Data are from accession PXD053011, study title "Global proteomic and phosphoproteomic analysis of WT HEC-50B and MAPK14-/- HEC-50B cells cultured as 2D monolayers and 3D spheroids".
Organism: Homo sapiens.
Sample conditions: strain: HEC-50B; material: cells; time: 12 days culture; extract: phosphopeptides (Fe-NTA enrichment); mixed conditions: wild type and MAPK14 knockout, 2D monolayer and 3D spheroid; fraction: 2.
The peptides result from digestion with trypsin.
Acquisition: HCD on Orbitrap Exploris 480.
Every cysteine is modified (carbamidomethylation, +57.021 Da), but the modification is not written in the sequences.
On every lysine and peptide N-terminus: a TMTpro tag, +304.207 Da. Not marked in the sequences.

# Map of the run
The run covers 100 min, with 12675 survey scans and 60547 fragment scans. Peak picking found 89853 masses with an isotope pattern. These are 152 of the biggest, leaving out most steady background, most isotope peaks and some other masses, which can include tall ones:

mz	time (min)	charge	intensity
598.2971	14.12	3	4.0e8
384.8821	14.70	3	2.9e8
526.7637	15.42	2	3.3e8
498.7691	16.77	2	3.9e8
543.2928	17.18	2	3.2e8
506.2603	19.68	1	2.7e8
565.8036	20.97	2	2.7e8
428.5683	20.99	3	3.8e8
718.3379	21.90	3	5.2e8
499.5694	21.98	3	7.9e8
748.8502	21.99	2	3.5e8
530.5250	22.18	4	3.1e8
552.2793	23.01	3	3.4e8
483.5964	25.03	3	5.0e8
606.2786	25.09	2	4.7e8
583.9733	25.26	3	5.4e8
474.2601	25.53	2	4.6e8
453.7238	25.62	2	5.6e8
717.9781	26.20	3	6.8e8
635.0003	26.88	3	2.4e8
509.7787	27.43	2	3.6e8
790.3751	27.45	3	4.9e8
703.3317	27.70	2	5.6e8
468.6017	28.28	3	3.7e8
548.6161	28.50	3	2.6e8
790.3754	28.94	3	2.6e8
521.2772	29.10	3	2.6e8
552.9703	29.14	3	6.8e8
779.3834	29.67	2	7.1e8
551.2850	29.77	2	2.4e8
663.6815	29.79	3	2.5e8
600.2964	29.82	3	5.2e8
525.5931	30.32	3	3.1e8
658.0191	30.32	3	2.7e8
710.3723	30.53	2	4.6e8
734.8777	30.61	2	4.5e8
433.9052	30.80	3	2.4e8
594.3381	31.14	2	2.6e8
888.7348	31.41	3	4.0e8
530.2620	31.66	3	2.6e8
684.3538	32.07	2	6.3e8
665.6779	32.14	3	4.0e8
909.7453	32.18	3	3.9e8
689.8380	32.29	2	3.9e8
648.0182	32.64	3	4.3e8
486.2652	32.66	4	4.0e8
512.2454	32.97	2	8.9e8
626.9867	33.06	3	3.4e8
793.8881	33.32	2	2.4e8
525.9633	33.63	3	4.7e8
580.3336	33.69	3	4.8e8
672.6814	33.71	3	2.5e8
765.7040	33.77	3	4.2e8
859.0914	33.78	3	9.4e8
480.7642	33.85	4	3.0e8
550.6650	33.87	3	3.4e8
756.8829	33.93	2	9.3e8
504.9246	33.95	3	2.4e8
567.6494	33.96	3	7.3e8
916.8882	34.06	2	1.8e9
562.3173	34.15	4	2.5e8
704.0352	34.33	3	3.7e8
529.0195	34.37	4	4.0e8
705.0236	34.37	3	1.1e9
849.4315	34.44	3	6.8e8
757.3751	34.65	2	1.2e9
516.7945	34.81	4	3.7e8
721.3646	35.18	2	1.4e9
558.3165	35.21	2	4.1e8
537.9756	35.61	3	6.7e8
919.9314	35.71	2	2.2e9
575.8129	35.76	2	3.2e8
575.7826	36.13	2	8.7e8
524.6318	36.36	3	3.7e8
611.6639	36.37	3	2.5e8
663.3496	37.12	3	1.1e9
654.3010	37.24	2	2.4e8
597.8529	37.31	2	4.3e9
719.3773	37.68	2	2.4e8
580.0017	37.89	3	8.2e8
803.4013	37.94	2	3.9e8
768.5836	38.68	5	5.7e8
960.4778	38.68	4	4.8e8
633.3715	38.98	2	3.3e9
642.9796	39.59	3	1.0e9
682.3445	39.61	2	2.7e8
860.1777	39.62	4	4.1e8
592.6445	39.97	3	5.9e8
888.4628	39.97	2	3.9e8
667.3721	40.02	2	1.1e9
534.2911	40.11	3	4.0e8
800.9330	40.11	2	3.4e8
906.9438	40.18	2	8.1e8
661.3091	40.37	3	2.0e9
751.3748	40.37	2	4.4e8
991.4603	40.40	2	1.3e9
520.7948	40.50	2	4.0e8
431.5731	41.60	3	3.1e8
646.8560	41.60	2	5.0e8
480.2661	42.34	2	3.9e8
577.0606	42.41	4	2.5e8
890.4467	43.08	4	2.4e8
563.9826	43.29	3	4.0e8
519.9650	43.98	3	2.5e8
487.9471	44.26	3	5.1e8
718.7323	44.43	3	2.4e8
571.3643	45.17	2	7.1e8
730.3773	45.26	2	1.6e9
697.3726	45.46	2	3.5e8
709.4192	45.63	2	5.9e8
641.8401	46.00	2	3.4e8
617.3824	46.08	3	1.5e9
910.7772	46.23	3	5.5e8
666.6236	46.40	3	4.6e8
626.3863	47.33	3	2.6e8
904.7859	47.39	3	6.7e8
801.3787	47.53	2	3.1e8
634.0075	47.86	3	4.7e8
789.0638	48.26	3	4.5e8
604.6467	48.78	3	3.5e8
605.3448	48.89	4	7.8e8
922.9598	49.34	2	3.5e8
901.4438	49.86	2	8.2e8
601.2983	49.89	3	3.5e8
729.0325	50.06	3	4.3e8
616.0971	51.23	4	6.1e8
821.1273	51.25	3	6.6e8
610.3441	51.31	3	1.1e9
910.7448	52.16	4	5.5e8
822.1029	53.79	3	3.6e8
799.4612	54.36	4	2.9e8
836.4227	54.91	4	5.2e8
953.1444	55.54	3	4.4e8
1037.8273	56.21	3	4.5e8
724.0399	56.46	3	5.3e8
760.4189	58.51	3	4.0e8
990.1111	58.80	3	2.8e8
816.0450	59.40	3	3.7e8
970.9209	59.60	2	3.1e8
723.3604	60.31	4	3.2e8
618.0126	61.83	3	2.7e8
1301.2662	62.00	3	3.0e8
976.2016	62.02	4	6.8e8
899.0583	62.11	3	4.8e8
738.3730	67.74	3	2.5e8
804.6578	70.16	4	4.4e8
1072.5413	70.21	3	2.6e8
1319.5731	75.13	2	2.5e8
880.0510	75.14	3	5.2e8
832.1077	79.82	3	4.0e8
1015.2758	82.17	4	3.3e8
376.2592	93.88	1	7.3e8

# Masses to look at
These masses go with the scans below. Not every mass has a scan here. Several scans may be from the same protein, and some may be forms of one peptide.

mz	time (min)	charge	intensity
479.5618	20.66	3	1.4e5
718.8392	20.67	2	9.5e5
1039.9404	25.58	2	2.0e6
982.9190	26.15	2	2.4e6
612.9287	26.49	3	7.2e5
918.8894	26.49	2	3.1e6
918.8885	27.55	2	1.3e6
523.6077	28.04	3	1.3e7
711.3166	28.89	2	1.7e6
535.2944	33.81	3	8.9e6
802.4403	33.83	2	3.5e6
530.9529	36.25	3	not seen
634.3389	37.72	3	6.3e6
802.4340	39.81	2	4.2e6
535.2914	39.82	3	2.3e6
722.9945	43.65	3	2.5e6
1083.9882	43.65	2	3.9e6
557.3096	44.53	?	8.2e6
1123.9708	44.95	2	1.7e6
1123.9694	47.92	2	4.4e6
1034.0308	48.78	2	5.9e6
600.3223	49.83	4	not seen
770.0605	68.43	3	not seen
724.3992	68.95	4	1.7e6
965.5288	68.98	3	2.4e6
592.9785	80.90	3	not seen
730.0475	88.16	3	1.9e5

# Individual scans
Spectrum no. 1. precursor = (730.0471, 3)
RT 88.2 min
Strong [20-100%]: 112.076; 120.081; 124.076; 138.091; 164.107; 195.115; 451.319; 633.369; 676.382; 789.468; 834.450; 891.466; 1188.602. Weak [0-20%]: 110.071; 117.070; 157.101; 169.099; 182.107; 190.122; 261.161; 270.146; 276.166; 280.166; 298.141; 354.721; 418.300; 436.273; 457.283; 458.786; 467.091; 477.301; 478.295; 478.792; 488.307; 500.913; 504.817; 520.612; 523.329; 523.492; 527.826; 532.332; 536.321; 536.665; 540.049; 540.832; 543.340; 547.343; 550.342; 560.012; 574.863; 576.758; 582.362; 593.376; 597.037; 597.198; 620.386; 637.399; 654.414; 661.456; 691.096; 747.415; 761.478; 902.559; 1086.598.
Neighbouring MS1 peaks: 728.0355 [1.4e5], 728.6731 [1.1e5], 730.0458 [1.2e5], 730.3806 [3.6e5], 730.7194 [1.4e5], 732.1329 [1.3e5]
Likeliest peptide: LEELIDS[Phospho]LGSNPFLTR, 0.99
Source protein: HAUS augmin-like complex subunit 6 (HAUS6, Q7Z4H7)
Identified fragments: 120.08 is F immonium, 276.17 is y2, 418.30 is b1, 536.32 is y4, 547.34 is b2, 633.37 is y5, 676.38 is b3, 747.42 is y6, 761.48 is a4, 789.47 is b4, 834.45 is y7, 891.47 is y8, 902.56 is b5, 1086.60 is b7-H3PO4, 1188.60 is y11-H3PO4

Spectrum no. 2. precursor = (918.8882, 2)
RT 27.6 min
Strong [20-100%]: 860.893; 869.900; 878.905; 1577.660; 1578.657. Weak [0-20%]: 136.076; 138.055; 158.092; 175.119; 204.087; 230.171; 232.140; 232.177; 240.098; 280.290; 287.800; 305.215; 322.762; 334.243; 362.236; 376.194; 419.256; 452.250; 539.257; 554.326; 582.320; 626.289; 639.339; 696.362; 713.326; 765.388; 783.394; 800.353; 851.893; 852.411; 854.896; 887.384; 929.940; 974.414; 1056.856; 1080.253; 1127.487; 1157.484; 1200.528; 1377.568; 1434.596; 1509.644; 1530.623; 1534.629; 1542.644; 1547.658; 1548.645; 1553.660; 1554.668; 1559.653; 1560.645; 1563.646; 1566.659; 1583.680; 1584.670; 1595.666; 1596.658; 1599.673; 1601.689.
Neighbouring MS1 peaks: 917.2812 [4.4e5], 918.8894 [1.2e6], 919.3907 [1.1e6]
Likeliest peptide: GGYGGS[Phospho]SSSSSYGSGR, 0.70; or GGYGGSS[Phospho]SSSSYGSGR, 0.30
These differ only in where the modification sits.
Source protein: Heterogeneous nuclear ribonucleoprotein A1 (HNRNPA1, P09651) (or a close relative)
Identified fragments (best match): 136.08 is Y immonium, 158.09 is y1-NH3, 175.12 is y1, 232.14 is y2, 305.22 is tag ion, 334.24 is a1, 362.24 is b1, 376.19 is y4, 419.26 is b2, 539.26 is y5, 554.33 is a3, 582.32 is b3, 626.29 is y6, 639.34 is b4, 696.36 is b5, 713.33 is y7, 765.39 is b6-H3PO4, 800.35 is y8, 852.41 is b7-H3PO4, 869.90 is p-H3PO4^2+, 887.38 is y9, 974.41 is y10, 1157.48 is y13-H3PO4, 1377.57 is y15-H3PO4

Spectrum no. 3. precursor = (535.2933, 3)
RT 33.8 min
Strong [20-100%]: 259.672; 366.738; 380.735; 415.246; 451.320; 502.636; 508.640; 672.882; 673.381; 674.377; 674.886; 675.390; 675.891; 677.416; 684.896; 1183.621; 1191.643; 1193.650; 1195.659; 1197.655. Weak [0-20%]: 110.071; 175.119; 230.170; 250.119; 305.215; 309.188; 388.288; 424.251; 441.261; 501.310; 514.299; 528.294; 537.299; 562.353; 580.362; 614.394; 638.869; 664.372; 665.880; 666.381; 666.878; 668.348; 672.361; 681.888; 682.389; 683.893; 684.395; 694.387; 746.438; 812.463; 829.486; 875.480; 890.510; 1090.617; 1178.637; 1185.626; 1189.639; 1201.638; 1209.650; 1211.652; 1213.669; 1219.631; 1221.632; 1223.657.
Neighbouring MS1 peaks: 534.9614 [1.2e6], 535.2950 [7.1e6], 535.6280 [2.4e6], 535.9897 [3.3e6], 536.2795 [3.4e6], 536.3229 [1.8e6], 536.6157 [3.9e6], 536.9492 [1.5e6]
Likeliest peptide: GRIES[Phospho]PEK, 0.99
Source protein: SLIT-ROBO Rho GTPase-activating protein 3 (SRGAP3, O43295)
Identified fragments: 259.67 is b2^2+, 305.22 is tag ion, 380.74 is b4^2+, 415.25 is b5-H3PO4^2+, 451.32 is y1, 501.31 is b2-NH3, 502.64 is p-H3PO4^3+, 528.29 is b7-H3PO4^2+, 562.35 is y2-H2O, 580.36 is y2, 614.39 is b3-NH3, 677.42 is y3, 746.44 is y4-H3PO4, 829.49 is b5-H3PO4, 875.48 is y5-H3PO4

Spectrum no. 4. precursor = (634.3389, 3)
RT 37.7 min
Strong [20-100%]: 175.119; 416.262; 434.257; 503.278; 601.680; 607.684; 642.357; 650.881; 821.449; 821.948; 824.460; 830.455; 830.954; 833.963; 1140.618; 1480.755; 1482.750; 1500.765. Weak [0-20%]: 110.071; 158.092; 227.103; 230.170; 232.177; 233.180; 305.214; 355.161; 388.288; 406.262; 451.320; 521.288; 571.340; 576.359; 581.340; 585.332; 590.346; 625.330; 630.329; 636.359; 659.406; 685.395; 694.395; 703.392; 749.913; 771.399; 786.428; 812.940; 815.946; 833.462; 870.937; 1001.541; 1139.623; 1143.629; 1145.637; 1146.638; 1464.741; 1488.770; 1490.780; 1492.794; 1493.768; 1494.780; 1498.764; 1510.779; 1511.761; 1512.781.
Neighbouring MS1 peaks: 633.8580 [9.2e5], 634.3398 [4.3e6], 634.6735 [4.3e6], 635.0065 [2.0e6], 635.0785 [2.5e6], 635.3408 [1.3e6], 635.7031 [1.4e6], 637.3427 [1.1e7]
Likeliest peptide: ES[Phospho]PKEPEQLR, 0.99
Source protein: Heterogeneous nuclear ribonucleoprotein A1 (HNRNPA1, P09651) (or a close relative)
Identified fragments: 158.09 is y1-NH3, 175.12 is y1, 305.21 is tag ion, 355.16 is internal PEQ, 406.26 is a1, 416.26 is y3, 434.26 is b1, 503.28 is b2-H3PO4, 581.34 is b5-H3PO4^2+, 601.68 is p-H3PO4^3+, 625.33 is y5-NH3, 630.33 is b5^2+, 642.36 is y5, 650.88 is y8^2+, 659.41 is internal PKE, 685.40 is y9-H3PO4^2+, 694.40 is b7-H3PO4^2+, 771.40 is y6

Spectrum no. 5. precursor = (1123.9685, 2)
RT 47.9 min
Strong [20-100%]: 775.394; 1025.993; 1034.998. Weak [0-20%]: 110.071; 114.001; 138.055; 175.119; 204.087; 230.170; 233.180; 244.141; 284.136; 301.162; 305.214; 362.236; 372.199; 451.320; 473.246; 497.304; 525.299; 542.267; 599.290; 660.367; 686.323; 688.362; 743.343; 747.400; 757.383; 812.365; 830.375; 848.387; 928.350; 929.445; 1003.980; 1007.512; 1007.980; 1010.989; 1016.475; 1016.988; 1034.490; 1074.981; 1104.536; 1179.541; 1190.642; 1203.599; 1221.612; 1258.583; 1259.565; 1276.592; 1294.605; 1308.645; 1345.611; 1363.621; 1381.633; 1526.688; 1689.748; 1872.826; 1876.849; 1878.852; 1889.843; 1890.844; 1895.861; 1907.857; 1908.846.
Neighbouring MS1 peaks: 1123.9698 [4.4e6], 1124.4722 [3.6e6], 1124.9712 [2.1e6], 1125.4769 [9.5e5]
Likeliest peptide: GYYSPYSVSGSGS[Phospho]TAGS[Phospho]R, 0.35; or GYYSPYSVSGS[Phospho]GSTAGS[Phospho]R, 0.30; or GYYS[Phospho]PYSVSGSGSTAGS[Phospho]R, 0.25
These differ only in where the modification sits.
Source protein: Plectin (PLEC, Q15149)
Identified fragments (best match): 175.12 is y1, 244.14 is y2-H3PO4, 301.16 is y3-H3PO4, 305.21 is tag ion, 362.24 is b1, 372.20 is y4-H3PO4, 473.25 is y5-H3PO4, 497.30 is a2, 525.30 is b2, 660.37 is a3, 688.36 is b3, 747.40 is a4, 757.38 is b4-H2O, 775.39 is b4, 928.35 is y10-H3PO4, 1074.98 is p-H3PO4^2+, 1104.54 is b7-H2O, 1203.60 is b8-H2O, 1221.61 is b8, 1308.65 is b9

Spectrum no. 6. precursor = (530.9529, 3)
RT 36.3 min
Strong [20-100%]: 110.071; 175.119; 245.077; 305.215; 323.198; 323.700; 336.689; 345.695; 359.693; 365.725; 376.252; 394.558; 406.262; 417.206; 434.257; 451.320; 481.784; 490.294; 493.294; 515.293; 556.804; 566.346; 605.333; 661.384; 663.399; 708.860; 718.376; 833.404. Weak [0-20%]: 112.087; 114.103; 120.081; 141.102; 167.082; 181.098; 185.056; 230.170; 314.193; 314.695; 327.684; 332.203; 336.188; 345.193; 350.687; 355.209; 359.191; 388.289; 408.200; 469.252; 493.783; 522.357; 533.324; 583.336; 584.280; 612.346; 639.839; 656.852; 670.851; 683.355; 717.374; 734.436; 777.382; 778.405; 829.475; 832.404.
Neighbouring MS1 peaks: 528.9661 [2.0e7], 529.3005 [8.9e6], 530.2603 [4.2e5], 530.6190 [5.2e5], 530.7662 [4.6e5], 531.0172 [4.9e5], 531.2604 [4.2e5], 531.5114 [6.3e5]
Likeliest peptide: TSVS[Phospho]PAPDK with an M+1 precursor, 0.90
Source protein: Zinc finger protein 217 (ZNF217, O75362)
Identified fragments: 305.22 is tag ion, 323.20 is y3-H2O^2+, 323.70 is y3-H2O^2+ isotope, 332.20 is y3^2+, 406.26 is b1, 451.32 is y1, 493.29 is b2, 566.35 is y2, 584.28 is y8-NH3^2+, 661.38 is b4-H3PO4, 663.40 is y3, 734.44 is y4, 829.48 is b6-H3PO4

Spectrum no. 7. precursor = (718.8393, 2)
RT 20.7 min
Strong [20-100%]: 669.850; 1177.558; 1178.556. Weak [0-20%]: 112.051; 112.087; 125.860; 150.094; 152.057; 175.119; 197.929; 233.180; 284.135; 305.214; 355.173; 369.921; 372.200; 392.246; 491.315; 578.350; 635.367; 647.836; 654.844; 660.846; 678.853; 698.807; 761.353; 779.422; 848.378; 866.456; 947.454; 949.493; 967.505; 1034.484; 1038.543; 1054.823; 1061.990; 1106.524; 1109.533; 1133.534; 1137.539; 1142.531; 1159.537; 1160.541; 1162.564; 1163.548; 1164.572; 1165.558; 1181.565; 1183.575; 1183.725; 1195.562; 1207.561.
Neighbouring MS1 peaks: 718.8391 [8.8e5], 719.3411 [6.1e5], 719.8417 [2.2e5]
Likeliest peptide: SVSGSGSTAGS[Phospho]R, 0.95
Source protein: Plectin (PLEC, Q15149)
Identified fragments: 112.09 is R-NH3 immonium, 175.12 is y1, 305.21 is tag ion, 372.20 is y4-H3PO4, 392.25 is b1, 491.32 is b2, 578.35 is b3, 635.37 is b4, 669.85 is p-H3PO4^2+, 761.35 is y9-H3PO4, 779.42 is b6, 848.38 is y10-H3PO4, 866.46 is b7, 947.45 is y11-H3PO4, 949.49 is b8-H2O, 967.51 is b8, 1038.54 is b9, 1164.57 is b11-H3PO4

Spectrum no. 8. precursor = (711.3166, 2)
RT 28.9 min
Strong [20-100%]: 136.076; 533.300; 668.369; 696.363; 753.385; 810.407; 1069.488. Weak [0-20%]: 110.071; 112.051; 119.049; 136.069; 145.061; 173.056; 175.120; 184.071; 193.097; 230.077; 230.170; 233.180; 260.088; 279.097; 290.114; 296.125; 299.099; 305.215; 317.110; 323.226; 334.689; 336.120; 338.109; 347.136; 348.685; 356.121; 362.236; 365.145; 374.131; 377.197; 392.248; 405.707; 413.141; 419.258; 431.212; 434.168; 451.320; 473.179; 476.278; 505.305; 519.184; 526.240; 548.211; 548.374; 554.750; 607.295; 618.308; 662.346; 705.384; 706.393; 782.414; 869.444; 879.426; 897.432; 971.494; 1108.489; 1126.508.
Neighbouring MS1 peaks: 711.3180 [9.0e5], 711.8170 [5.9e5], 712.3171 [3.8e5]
Likeliest peptide: GGGGYGGSGDGYN, 0.99
Source protein: Heterogeneous nuclear ribonucleoprotein A1 (HNRNPA1, P09651) (or a close relative)
Identified fragments: 136.08 is Y immonium, 145.06 is internal GS, 173.06 is internal GD, 230.08 is internal GDG, 260.09 is internal SGD, 279.10 is y2-NH3, 296.13 is y2, 305.22 is tag ion, 317.11 is internal GSGD, 336.12 is y3-NH3, 362.24 is b1, 365.15 is internal YGGS, 419.26 is b2, 476.28 is b3, 505.31 is a4, 533.30 is b4, 668.37 is a5, 696.36 is b5, 753.39 is b6, 782.41 is a7, 810.41 is b7, 869.44 is a8, 879.43 is b8-H2O, 897.43 is b8, 1069.49 is b10, 1108.49 is b11-H2O, 1126.51 is b11

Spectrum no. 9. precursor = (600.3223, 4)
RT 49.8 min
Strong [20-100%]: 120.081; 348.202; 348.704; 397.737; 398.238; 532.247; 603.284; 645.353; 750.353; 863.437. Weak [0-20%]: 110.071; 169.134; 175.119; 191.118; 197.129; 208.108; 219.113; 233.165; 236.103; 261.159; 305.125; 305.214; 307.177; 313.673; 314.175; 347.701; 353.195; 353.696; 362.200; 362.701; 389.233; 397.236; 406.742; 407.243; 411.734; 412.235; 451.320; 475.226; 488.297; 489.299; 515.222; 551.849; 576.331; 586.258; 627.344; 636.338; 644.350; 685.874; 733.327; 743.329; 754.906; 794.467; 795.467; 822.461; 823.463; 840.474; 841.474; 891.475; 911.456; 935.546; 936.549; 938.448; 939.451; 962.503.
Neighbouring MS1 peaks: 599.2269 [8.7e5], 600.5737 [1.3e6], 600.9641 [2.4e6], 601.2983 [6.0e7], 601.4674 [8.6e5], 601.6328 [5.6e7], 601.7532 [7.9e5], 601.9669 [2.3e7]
Likeliest peptide: SLQEEHVAVAQLREEAER, 0.60
Source protein: Plectin (PLEC, Q15149), if the peptide is right
Identified fragments: 110.07 is H immonium, 175.12 is y1, 305.21 is tag ion, 627.34 is y11-H2O^2+, 636.34 is y11^2+, 685.87 is y12^2+, 891.48 is b5

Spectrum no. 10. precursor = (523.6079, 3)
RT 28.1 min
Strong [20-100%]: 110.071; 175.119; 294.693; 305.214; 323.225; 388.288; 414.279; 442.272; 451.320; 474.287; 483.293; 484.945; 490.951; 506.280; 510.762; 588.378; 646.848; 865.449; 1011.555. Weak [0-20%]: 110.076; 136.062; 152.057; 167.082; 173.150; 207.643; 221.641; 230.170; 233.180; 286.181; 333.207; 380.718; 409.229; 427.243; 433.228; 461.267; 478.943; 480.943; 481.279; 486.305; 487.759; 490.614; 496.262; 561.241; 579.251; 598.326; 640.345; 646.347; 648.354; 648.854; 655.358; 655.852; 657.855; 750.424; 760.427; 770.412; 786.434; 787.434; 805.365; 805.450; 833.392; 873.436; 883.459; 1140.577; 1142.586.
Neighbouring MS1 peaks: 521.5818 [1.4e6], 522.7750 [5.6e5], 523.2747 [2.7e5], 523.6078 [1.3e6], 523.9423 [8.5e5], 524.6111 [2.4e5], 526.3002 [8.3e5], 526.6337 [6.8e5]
Likeliest peptide: HS[Phospho]SLGDHK, 0.60; or HSS[Phospho]LGDHK, 0.40
These differ only in where the modification sits.
Source protein: SLIT-ROBO Rho GTPase-activating protein 3 (SRGAP3, O43295)
Identified fragments (best match): 110.07 is H immonium, 221.64 is b1^2+, 286.18 is y2-NH3^2+, 294.69 is y2^2+, 305.21 is tag ion, 380.72 is y4^2+, 414.28 is a1, 442.27 is b1, 451.32 is y1, 490.95 is p-H3PO4^3+, 510.76 is b7-H3PO4^2+, 588.38 is y2, 598.33 is b3-H3PO4, 760.43 is y4, 883.46 is b6-H3PO4

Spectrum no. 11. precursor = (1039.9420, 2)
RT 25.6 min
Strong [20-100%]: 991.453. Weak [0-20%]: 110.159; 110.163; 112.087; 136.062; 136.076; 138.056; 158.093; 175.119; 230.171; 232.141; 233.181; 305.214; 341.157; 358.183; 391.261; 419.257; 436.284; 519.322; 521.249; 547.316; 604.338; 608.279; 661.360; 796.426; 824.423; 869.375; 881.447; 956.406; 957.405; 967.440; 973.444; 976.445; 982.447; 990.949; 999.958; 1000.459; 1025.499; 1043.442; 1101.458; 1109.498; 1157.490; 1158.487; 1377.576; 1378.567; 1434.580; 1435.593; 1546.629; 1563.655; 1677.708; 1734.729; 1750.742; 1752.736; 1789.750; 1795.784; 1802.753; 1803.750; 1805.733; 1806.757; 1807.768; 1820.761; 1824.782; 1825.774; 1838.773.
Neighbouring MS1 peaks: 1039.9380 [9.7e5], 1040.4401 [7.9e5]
Likeliest peptide: NQGGYGGSSSSSSYGS[Phospho]GR, 0.95
Source protein: Heterogeneous nuclear ribonucleoprotein A1 (HNRNPA1, P09651) (or a close relative)
Identified fragments: 112.09 is R-NH3 immonium, 136.08 is Y immonium, 158.09 is y1-NH3, 175.12 is y1, 232.14 is y2, 305.21 is tag ion, 358.18 is y4-H3PO4, 391.26 is a1, 419.26 is b1, 519.32 is a2, 521.25 is y5-H3PO4, 547.32 is b2, 604.34 is b3, 608.28 is y6-H3PO4, 661.36 is b4, 796.43 is a5, 824.42 is b5, 869.38 is y9-H3PO4, 881.45 is b6, 956.41 is y10-H3PO4, 957.41 is y10-H3PO4 isotope, 990.95 is p-H3PO4^2+, 1025.50 is b8, 1043.44 is y11-H3PO4, 1157.49 is y13-H3PO4, 1158.49 is y13-H3PO4 isotope, 1377.58 is y15-H3PO4, 1378.57 is y15-H3PO4 isotope, 1434.58 is y16-H3PO4, 1435.59 is y16-H3PO4 isotope

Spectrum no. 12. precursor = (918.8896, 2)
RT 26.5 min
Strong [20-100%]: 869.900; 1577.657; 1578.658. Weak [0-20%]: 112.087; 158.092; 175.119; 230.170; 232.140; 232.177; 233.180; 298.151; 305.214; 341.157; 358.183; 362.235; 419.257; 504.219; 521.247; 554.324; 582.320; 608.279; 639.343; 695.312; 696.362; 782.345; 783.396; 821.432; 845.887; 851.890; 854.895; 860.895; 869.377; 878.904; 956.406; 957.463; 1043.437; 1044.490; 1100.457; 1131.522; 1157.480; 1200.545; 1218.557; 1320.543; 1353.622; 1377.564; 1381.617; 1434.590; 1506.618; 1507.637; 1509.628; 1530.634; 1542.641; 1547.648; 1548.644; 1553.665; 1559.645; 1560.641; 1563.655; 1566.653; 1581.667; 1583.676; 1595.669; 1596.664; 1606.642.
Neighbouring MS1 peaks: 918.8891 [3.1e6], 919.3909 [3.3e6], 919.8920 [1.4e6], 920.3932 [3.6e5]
Relative to scan 11, the neutral mass is about 242.10 Da lighter. Recurring here: that scan's y1 and y2. Moved by the same mass: scan 11's b3 to 362.24 (b1 here), b4 to 419.26 (b2 here), b5 to 582.32 (b3 here), b6 to 639.34 (b4 here), b8 to 783.40 (b6 here).
Likeliest peptide: GGYGGSSSSSSYGS[Phospho]GR, 0.99
Source protein: Heterogeneous nuclear ribonucleoprotein A1 (HNRNPA1, P09651) (or a close relative)
Identified fragments: 112.09 is R-NH3 immonium, 158.09 is y1-NH3, 175.12 is y1, 232.14 is y2, 305.21 is tag ion, 358.18 is y4-H3PO4, 362.24 is b1, 419.26 is b2, 521.25 is y5-H3PO4, 554.32 is a3, 582.32 is b3, 608.28 is y6-H3PO4, 639.34 is b4, 695.31 is y7-H3PO4, 696.36 is b5, 782.35 is y8-H3PO4, 783.40 is b6, 869.38 is y9-H3PO4, 869.90 is p-H3PO4^2+, 956.41 is y10-H3PO4, 957.46 is b8, 1043.44 is y11-H3PO4, 1044.49 is b9, 1100.46 is y12-H3PO4, 1131.52 is b10, 1157.48 is y13-H3PO4, 1200.55 is b11-H2O, 1218.56 is b11, 1320.54 is y14-H3PO4, 1353.62 is a12, 1377.56 is y15-H3PO4, 1381.62 is b12

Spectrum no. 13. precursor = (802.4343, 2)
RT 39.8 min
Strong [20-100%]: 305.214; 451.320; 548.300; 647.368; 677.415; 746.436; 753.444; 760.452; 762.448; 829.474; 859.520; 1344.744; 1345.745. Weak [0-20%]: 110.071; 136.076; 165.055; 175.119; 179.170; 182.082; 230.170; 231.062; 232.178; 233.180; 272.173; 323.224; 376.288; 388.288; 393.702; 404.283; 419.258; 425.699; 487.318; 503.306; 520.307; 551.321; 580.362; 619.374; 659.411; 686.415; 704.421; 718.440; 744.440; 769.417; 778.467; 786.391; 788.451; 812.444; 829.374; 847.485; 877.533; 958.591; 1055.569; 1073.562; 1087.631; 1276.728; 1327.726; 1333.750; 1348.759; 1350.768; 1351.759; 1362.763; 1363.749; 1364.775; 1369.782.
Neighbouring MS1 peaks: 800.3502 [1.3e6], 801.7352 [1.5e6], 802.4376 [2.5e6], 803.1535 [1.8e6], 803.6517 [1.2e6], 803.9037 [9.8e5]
Likeliest peptide: NEVVT[Phospho]PEK, 0.99
Source protein: BRCA1-associated RING domain protein 1 (BARD1, Q99728)
Identified fragments: 305.21 is tag ion, 419.26 is b1, 451.32 is y1, 520.31 is a2, 548.30 is b2, 580.36 is y2, 619.37 is a3, 647.37 is b3, 659.41 is y3-H2O, 677.42 is y3, 718.44 is a4, 746.44 is b4, 753.44 is p-H3PO4^2+, 760.45 is y4-H3PO4, 829.47 is b5-H3PO4, 859.52 is y5-H3PO4, 958.59 is y6-H3PO4, 1055.57 is b7-H3PO4, 1087.63 is y7-H3PO4

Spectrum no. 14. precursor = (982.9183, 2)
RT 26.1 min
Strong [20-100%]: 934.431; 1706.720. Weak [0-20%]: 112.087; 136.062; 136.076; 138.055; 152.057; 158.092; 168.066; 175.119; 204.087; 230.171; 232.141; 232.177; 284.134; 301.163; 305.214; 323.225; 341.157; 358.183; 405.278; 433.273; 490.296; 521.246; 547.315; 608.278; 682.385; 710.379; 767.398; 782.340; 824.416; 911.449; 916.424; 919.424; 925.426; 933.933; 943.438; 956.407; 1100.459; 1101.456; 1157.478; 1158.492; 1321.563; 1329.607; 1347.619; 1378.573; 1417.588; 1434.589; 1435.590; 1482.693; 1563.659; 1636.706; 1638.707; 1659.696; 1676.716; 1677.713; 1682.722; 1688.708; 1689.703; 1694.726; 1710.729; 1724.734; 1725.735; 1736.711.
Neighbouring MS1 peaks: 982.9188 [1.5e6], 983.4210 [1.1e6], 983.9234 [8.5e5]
Relative to scan 11, this peptide measures about 114.05 Da lighter. The peaks in common include scan 11's y1 and y2. Moved by the same mass: that scan's b2 to 433.27 (b1 here), b3 to 490.30 (b2 here), b4 to 547.32 (b3 here), b5 to 710.38 (b4 here), b6 to 767.40 (b5 here).
Likeliest peptide: QGGYGGSSSSSSYGS[Phospho]GR, 0.98
Source protein: Heterogeneous nuclear ribonucleoprotein A1 (HNRNPA1, P09651) (or a close relative)
Identified fragments: 112.09 is R-NH3 immonium, 136.08 is Y immonium, 158.09 is y1-NH3, 175.12 is y1, 232.14 is y2, 301.16 is y3-H3PO4, 305.21 is tag ion, 358.18 is y4-H3PO4, 405.28 is a1, 433.27 is b1, 490.30 is b2, 521.25 is y5-H3PO4, 547.32 is b3, 608.28 is y6-H3PO4, 682.39 is a4, 710.38 is b4, 767.40 is b5, 782.34 is y8-H3PO4, 824.42 is b6, 911.45 is b7, 933.93 is p-H3PO4^2+, 956.41 is y10-H3PO4, 1100.46 is y12-H3PO4, 1101.46 is y12-H3PO4 isotope, 1157.48 is y13-H3PO4, 1434.59 is y16-H3PO4

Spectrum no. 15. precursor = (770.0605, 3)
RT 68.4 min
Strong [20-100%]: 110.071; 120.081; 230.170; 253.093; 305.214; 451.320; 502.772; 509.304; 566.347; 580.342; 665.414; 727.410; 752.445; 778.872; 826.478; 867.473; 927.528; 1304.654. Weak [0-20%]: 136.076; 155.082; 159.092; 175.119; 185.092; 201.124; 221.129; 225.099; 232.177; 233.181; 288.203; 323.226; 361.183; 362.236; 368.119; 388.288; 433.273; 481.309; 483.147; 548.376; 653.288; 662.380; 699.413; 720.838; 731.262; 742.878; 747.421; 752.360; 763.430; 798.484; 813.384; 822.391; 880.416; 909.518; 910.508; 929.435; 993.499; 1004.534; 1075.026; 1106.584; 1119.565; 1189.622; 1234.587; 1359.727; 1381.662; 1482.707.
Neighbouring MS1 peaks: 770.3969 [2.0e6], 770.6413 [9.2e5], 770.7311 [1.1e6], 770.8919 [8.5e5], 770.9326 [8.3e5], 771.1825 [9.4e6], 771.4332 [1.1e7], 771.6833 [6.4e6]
Likeliest peptide: GFAFVTFDDHDSVDK, 0.99
Source protein: Heterogeneous nuclear ribonucleoprotein A1 (HNRNPA1, P09651) (or a close relative)
Identified fragments: 110.07 is H immonium, 120.08 is F immonium, 201.12 is internal VT, 225.10 is internal DH-CO, 253.09 is internal DH, 305.21 is tag ion, 362.24 is b1, 368.12 is internal DDH, 451.32 is y1, 481.31 is a2, 483.15 is internal DDHD, 502.77 is y6^2+, 509.30 is b2, 566.35 is y2, 580.34 is b3, 665.41 is y3, 699.41 is a4, 727.41 is b4, 752.45 is y4, 778.87 is b11^2+, 798.48 is a5, 813.38 is b12-H2O^2+, 822.39 is b12^2+, 826.48 is b5, 867.47 is y5, 909.52 is b6-H2O, 927.53 is b6, 929.44 is b14^2+, 1004.53 is y6, 1119.57 is y7, 1189.62 is b8, 1234.59 is y8, 1304.65 is b9, 1381.66 is y9, 1482.71 is y10

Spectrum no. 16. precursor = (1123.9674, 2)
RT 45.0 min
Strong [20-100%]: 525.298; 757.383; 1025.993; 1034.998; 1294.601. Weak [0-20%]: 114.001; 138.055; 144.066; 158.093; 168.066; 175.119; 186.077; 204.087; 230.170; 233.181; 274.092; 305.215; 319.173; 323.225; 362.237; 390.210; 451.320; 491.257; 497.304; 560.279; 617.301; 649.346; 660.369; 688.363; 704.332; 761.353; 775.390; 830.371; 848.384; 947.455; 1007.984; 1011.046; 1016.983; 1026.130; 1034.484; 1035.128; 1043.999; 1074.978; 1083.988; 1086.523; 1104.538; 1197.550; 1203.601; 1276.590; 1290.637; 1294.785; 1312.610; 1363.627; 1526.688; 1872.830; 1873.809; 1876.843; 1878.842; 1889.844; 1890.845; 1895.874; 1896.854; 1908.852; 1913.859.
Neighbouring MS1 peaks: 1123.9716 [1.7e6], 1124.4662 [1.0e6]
Likeliest peptide: GYYS[Phospho]PYSVSGSGS[Phospho]TAGSR, 0.95
Source protein: Plectin (PLEC, Q15149)
Identified fragments: 158.09 is y1-NH3, 175.12 is y1, 305.22 is tag ion, 319.17 is y3, 362.24 is b1, 390.21 is y4, 491.26 is y5, 497.30 is a2, 525.30 is b2, 560.28 is y6-H3PO4, 617.30 is y7-H3PO4, 660.37 is a3, 688.36 is b3, 704.33 is y8-H3PO4, 757.38 is b4-H3PO4, 761.35 is y9-H3PO4, 848.38 is y10-H3PO4, 947.46 is y11-H3PO4, 1034.48 is y12-H3PO4, 1074.98 is p-H3PO4^2+, 1104.54 is b7-H3PO4, 1197.55 is y13-H3PO4, 1203.60 is b8-H3PO4, 1290.64 is b9-H3PO4, 1294.60 is y14-H3PO4

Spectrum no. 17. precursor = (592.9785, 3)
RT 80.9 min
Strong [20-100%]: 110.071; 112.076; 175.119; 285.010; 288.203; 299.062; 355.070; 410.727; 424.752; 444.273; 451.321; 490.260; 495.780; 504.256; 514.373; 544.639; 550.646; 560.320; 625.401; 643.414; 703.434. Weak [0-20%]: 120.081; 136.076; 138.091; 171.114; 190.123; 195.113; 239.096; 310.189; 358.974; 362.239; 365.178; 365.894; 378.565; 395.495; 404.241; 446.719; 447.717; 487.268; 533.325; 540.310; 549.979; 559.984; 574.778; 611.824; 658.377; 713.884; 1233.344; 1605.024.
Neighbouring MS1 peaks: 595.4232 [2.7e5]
Likeliest peptide: unassigned

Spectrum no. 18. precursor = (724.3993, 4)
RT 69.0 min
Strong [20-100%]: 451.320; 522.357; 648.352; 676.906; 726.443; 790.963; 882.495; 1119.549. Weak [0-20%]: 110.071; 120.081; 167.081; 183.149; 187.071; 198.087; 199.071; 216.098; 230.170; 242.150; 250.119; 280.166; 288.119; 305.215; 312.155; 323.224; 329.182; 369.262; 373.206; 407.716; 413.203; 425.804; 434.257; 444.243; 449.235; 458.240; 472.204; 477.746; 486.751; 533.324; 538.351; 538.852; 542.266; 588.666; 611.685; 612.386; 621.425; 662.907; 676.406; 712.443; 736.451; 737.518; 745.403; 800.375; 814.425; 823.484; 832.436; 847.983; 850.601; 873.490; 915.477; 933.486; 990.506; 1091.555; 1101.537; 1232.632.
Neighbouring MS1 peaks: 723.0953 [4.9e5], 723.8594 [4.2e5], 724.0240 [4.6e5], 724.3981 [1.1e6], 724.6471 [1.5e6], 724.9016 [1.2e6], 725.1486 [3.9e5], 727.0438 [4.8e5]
Likeliest peptide: KIPEFEVENS[Phospho]PLSDVAK, 0.99
Source protein: HAUS augmin-like complex subunit 6 (HAUS6, Q7Z4H7)
Identified fragments: 120.08 is F immonium, 305.22 is tag ion, 369.26 is b1^2+, 413.20 is internal PLSD, 425.80 is b2^2+, 451.32 is y1, 472.20 is internal EVEN, 522.36 is y2, 538.85 is b4^2+, 612.39 is b5^2+, 621.43 is y3, 676.91 is b6^2+, 726.44 is b7^2+, 736.45 is y4, 737.52 is b1, 790.96 is b8^2+, 823.48 is y5, 847.98 is b9^2+, 850.60 is b2, 882.50 is b10-H3PO4^2+

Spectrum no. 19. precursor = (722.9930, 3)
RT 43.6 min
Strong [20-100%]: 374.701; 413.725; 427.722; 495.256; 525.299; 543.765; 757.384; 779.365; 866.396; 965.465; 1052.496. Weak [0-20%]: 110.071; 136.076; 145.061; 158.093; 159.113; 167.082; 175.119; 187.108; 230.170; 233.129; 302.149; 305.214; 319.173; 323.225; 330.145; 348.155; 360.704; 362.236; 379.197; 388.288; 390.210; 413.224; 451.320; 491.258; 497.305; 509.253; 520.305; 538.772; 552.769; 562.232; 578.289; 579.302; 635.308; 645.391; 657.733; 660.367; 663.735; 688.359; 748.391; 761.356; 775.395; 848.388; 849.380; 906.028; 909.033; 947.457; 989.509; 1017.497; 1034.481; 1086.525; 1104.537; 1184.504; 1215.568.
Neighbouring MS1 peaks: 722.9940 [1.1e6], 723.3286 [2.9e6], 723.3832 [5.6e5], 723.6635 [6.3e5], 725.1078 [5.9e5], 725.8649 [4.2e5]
Against scan 16, the neutral mass is about 79.96 Da lighter. Recurring here: scan 16's b1, b2, b3, y1, y3, y4 and y5.
Likeliest peptide: GYYS[Phospho]PYSVSGSGSTAGSR, 0.99
Source protein: Plectin (PLEC, Q15149)
Identified fragments: 136.08 is Y immonium, 145.06 is internal SG, 158.09 is y1-NH3, 159.11 is internal SV-CO, 175.12 is y1, 187.11 is internal SV, 302.15 is y3-NH3, 305.21 is tag ion, 319.17 is y3, 330.15 is internal PYS-H2O, 348.16 is internal PYS, 362.24 is b1, 390.21 is y4, 491.26 is y5, 497.31 is a2, 525.30 is b2, 578.29 is y6, 635.31 is y7, 660.37 is a3, 688.36 is b3, 757.38 is b4-H3PO4, 761.36 is y9-H2O, 779.37 is y9, 848.39 is y10-H2O, 866.40 is y10, 947.46 is y11-H2O, 965.47 is y11, 1017.50 is b6-H3PO4, 1034.48 is y12-H2O, 1052.50 is y12, 1104.54 is b7-H3PO4, 1184.50 is b7-H2O, 1215.57 is y13

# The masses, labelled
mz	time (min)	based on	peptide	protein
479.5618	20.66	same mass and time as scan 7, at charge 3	SVSGSGSTAGS[Phospho]R	PLEC
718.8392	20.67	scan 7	SVSGSGSTAGS[Phospho]R	PLEC
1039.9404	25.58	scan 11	NQGGYGGSSSSSSYGS[Phospho]GR	HNRNPA1 (or a close relative)
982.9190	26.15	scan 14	QGGYGGSSSSSSYGS[Phospho]GR	HNRNPA1 (or a close relative)
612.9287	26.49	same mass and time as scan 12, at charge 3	GGYGGSSSSSSYGS[Phospho]GR	HNRNPA1 (or a close relative)
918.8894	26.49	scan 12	GGYGGSSSSSSYGS[Phospho]GR	HNRNPA1 (or a close relative)
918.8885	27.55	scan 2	GGYGGS[Phospho]SSSSSYGSGR (site uncertain)	HNRNPA1 (or a close relative)
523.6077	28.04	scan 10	HS[Phospho]SLGDHK (site uncertain)	SRGAP3
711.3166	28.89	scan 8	GGGGYGGSGDGYN	HNRNPA1 (or a close relative)
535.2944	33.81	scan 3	GRIES[Phospho]PEK	SRGAP3
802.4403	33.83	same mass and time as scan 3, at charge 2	GRIES[Phospho]PEK	SRGAP3
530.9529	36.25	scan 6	TSVS[Phospho]PAPDK with an M+1 precursor	ZNF217
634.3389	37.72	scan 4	ES[Phospho]PKEPEQLR	HNRNPA1 (or a close relative)
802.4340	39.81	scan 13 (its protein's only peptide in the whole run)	NEVVT[Phospho]PEK	BARD1 (rests on one peptide)
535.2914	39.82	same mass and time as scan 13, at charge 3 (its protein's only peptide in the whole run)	NEVVT[Phospho]PEK	BARD1 (rests on one peptide)
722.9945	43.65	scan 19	GYYS[Phospho]PYSVSGSGSTAGSR	PLEC
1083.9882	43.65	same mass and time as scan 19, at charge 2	GYYS[Phospho]PYSVSGSGSTAGSR	PLEC
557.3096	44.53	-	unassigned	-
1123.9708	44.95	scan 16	GYYS[Phospho]PYSVSGSGS[Phospho]TAGSR	PLEC
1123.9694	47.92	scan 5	GYYSPYSVSGSGS[Phospho]TAGS[Phospho]R (site uncertain)	PLEC
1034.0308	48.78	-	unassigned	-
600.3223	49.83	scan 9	SLQEEHVAVAQLREEAER (uncertain)	PLEC, if the peptide is right
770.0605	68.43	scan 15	GFAFVTFDDHDSVDK	HNRNPA1 (or a close relative)
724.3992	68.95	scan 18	KIPEFEVENS[Phospho]PLSDVAK	HAUS6
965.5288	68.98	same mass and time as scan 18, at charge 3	KIPEFEVENS[Phospho]PLSDVAK	HAUS6
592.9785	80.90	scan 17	unassigned	-
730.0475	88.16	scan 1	LEELIDS[Phospho]LGSNPFLTR	HAUS6

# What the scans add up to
- Scans 1 and 18: 2 peptides of HAUS augmin-like complex subunit 6 (HAUS6, Q7Z4H7). These scans cover residues 498-514 and 563-578 of its 955 residues.
- Scans 2, 4, 8, 11, 12, 14 and 15: 6 peptides of Heterogeneous nuclear ribonucleoprotein A1 (HNRNPA1, P09651). These scans cover residues 5-14, 147-161, 233-245 and 353-370 of its 372 residues. Each could also come from a close relative.
- Scans 3 and 10: 2 peptides of SLIT-ROBO Rho GTPase-activating protein 3 (SRGAP3, O43295). These scans cover residues 904-911 and 946-953 of its 1099 residues.
- Scans 5, 7, 16 and 19: 2 peptides of Plectin (PLEC, Q15149). These scans cover residues 4610-4627 of its 4684 residues. Scan 9 may belong here too.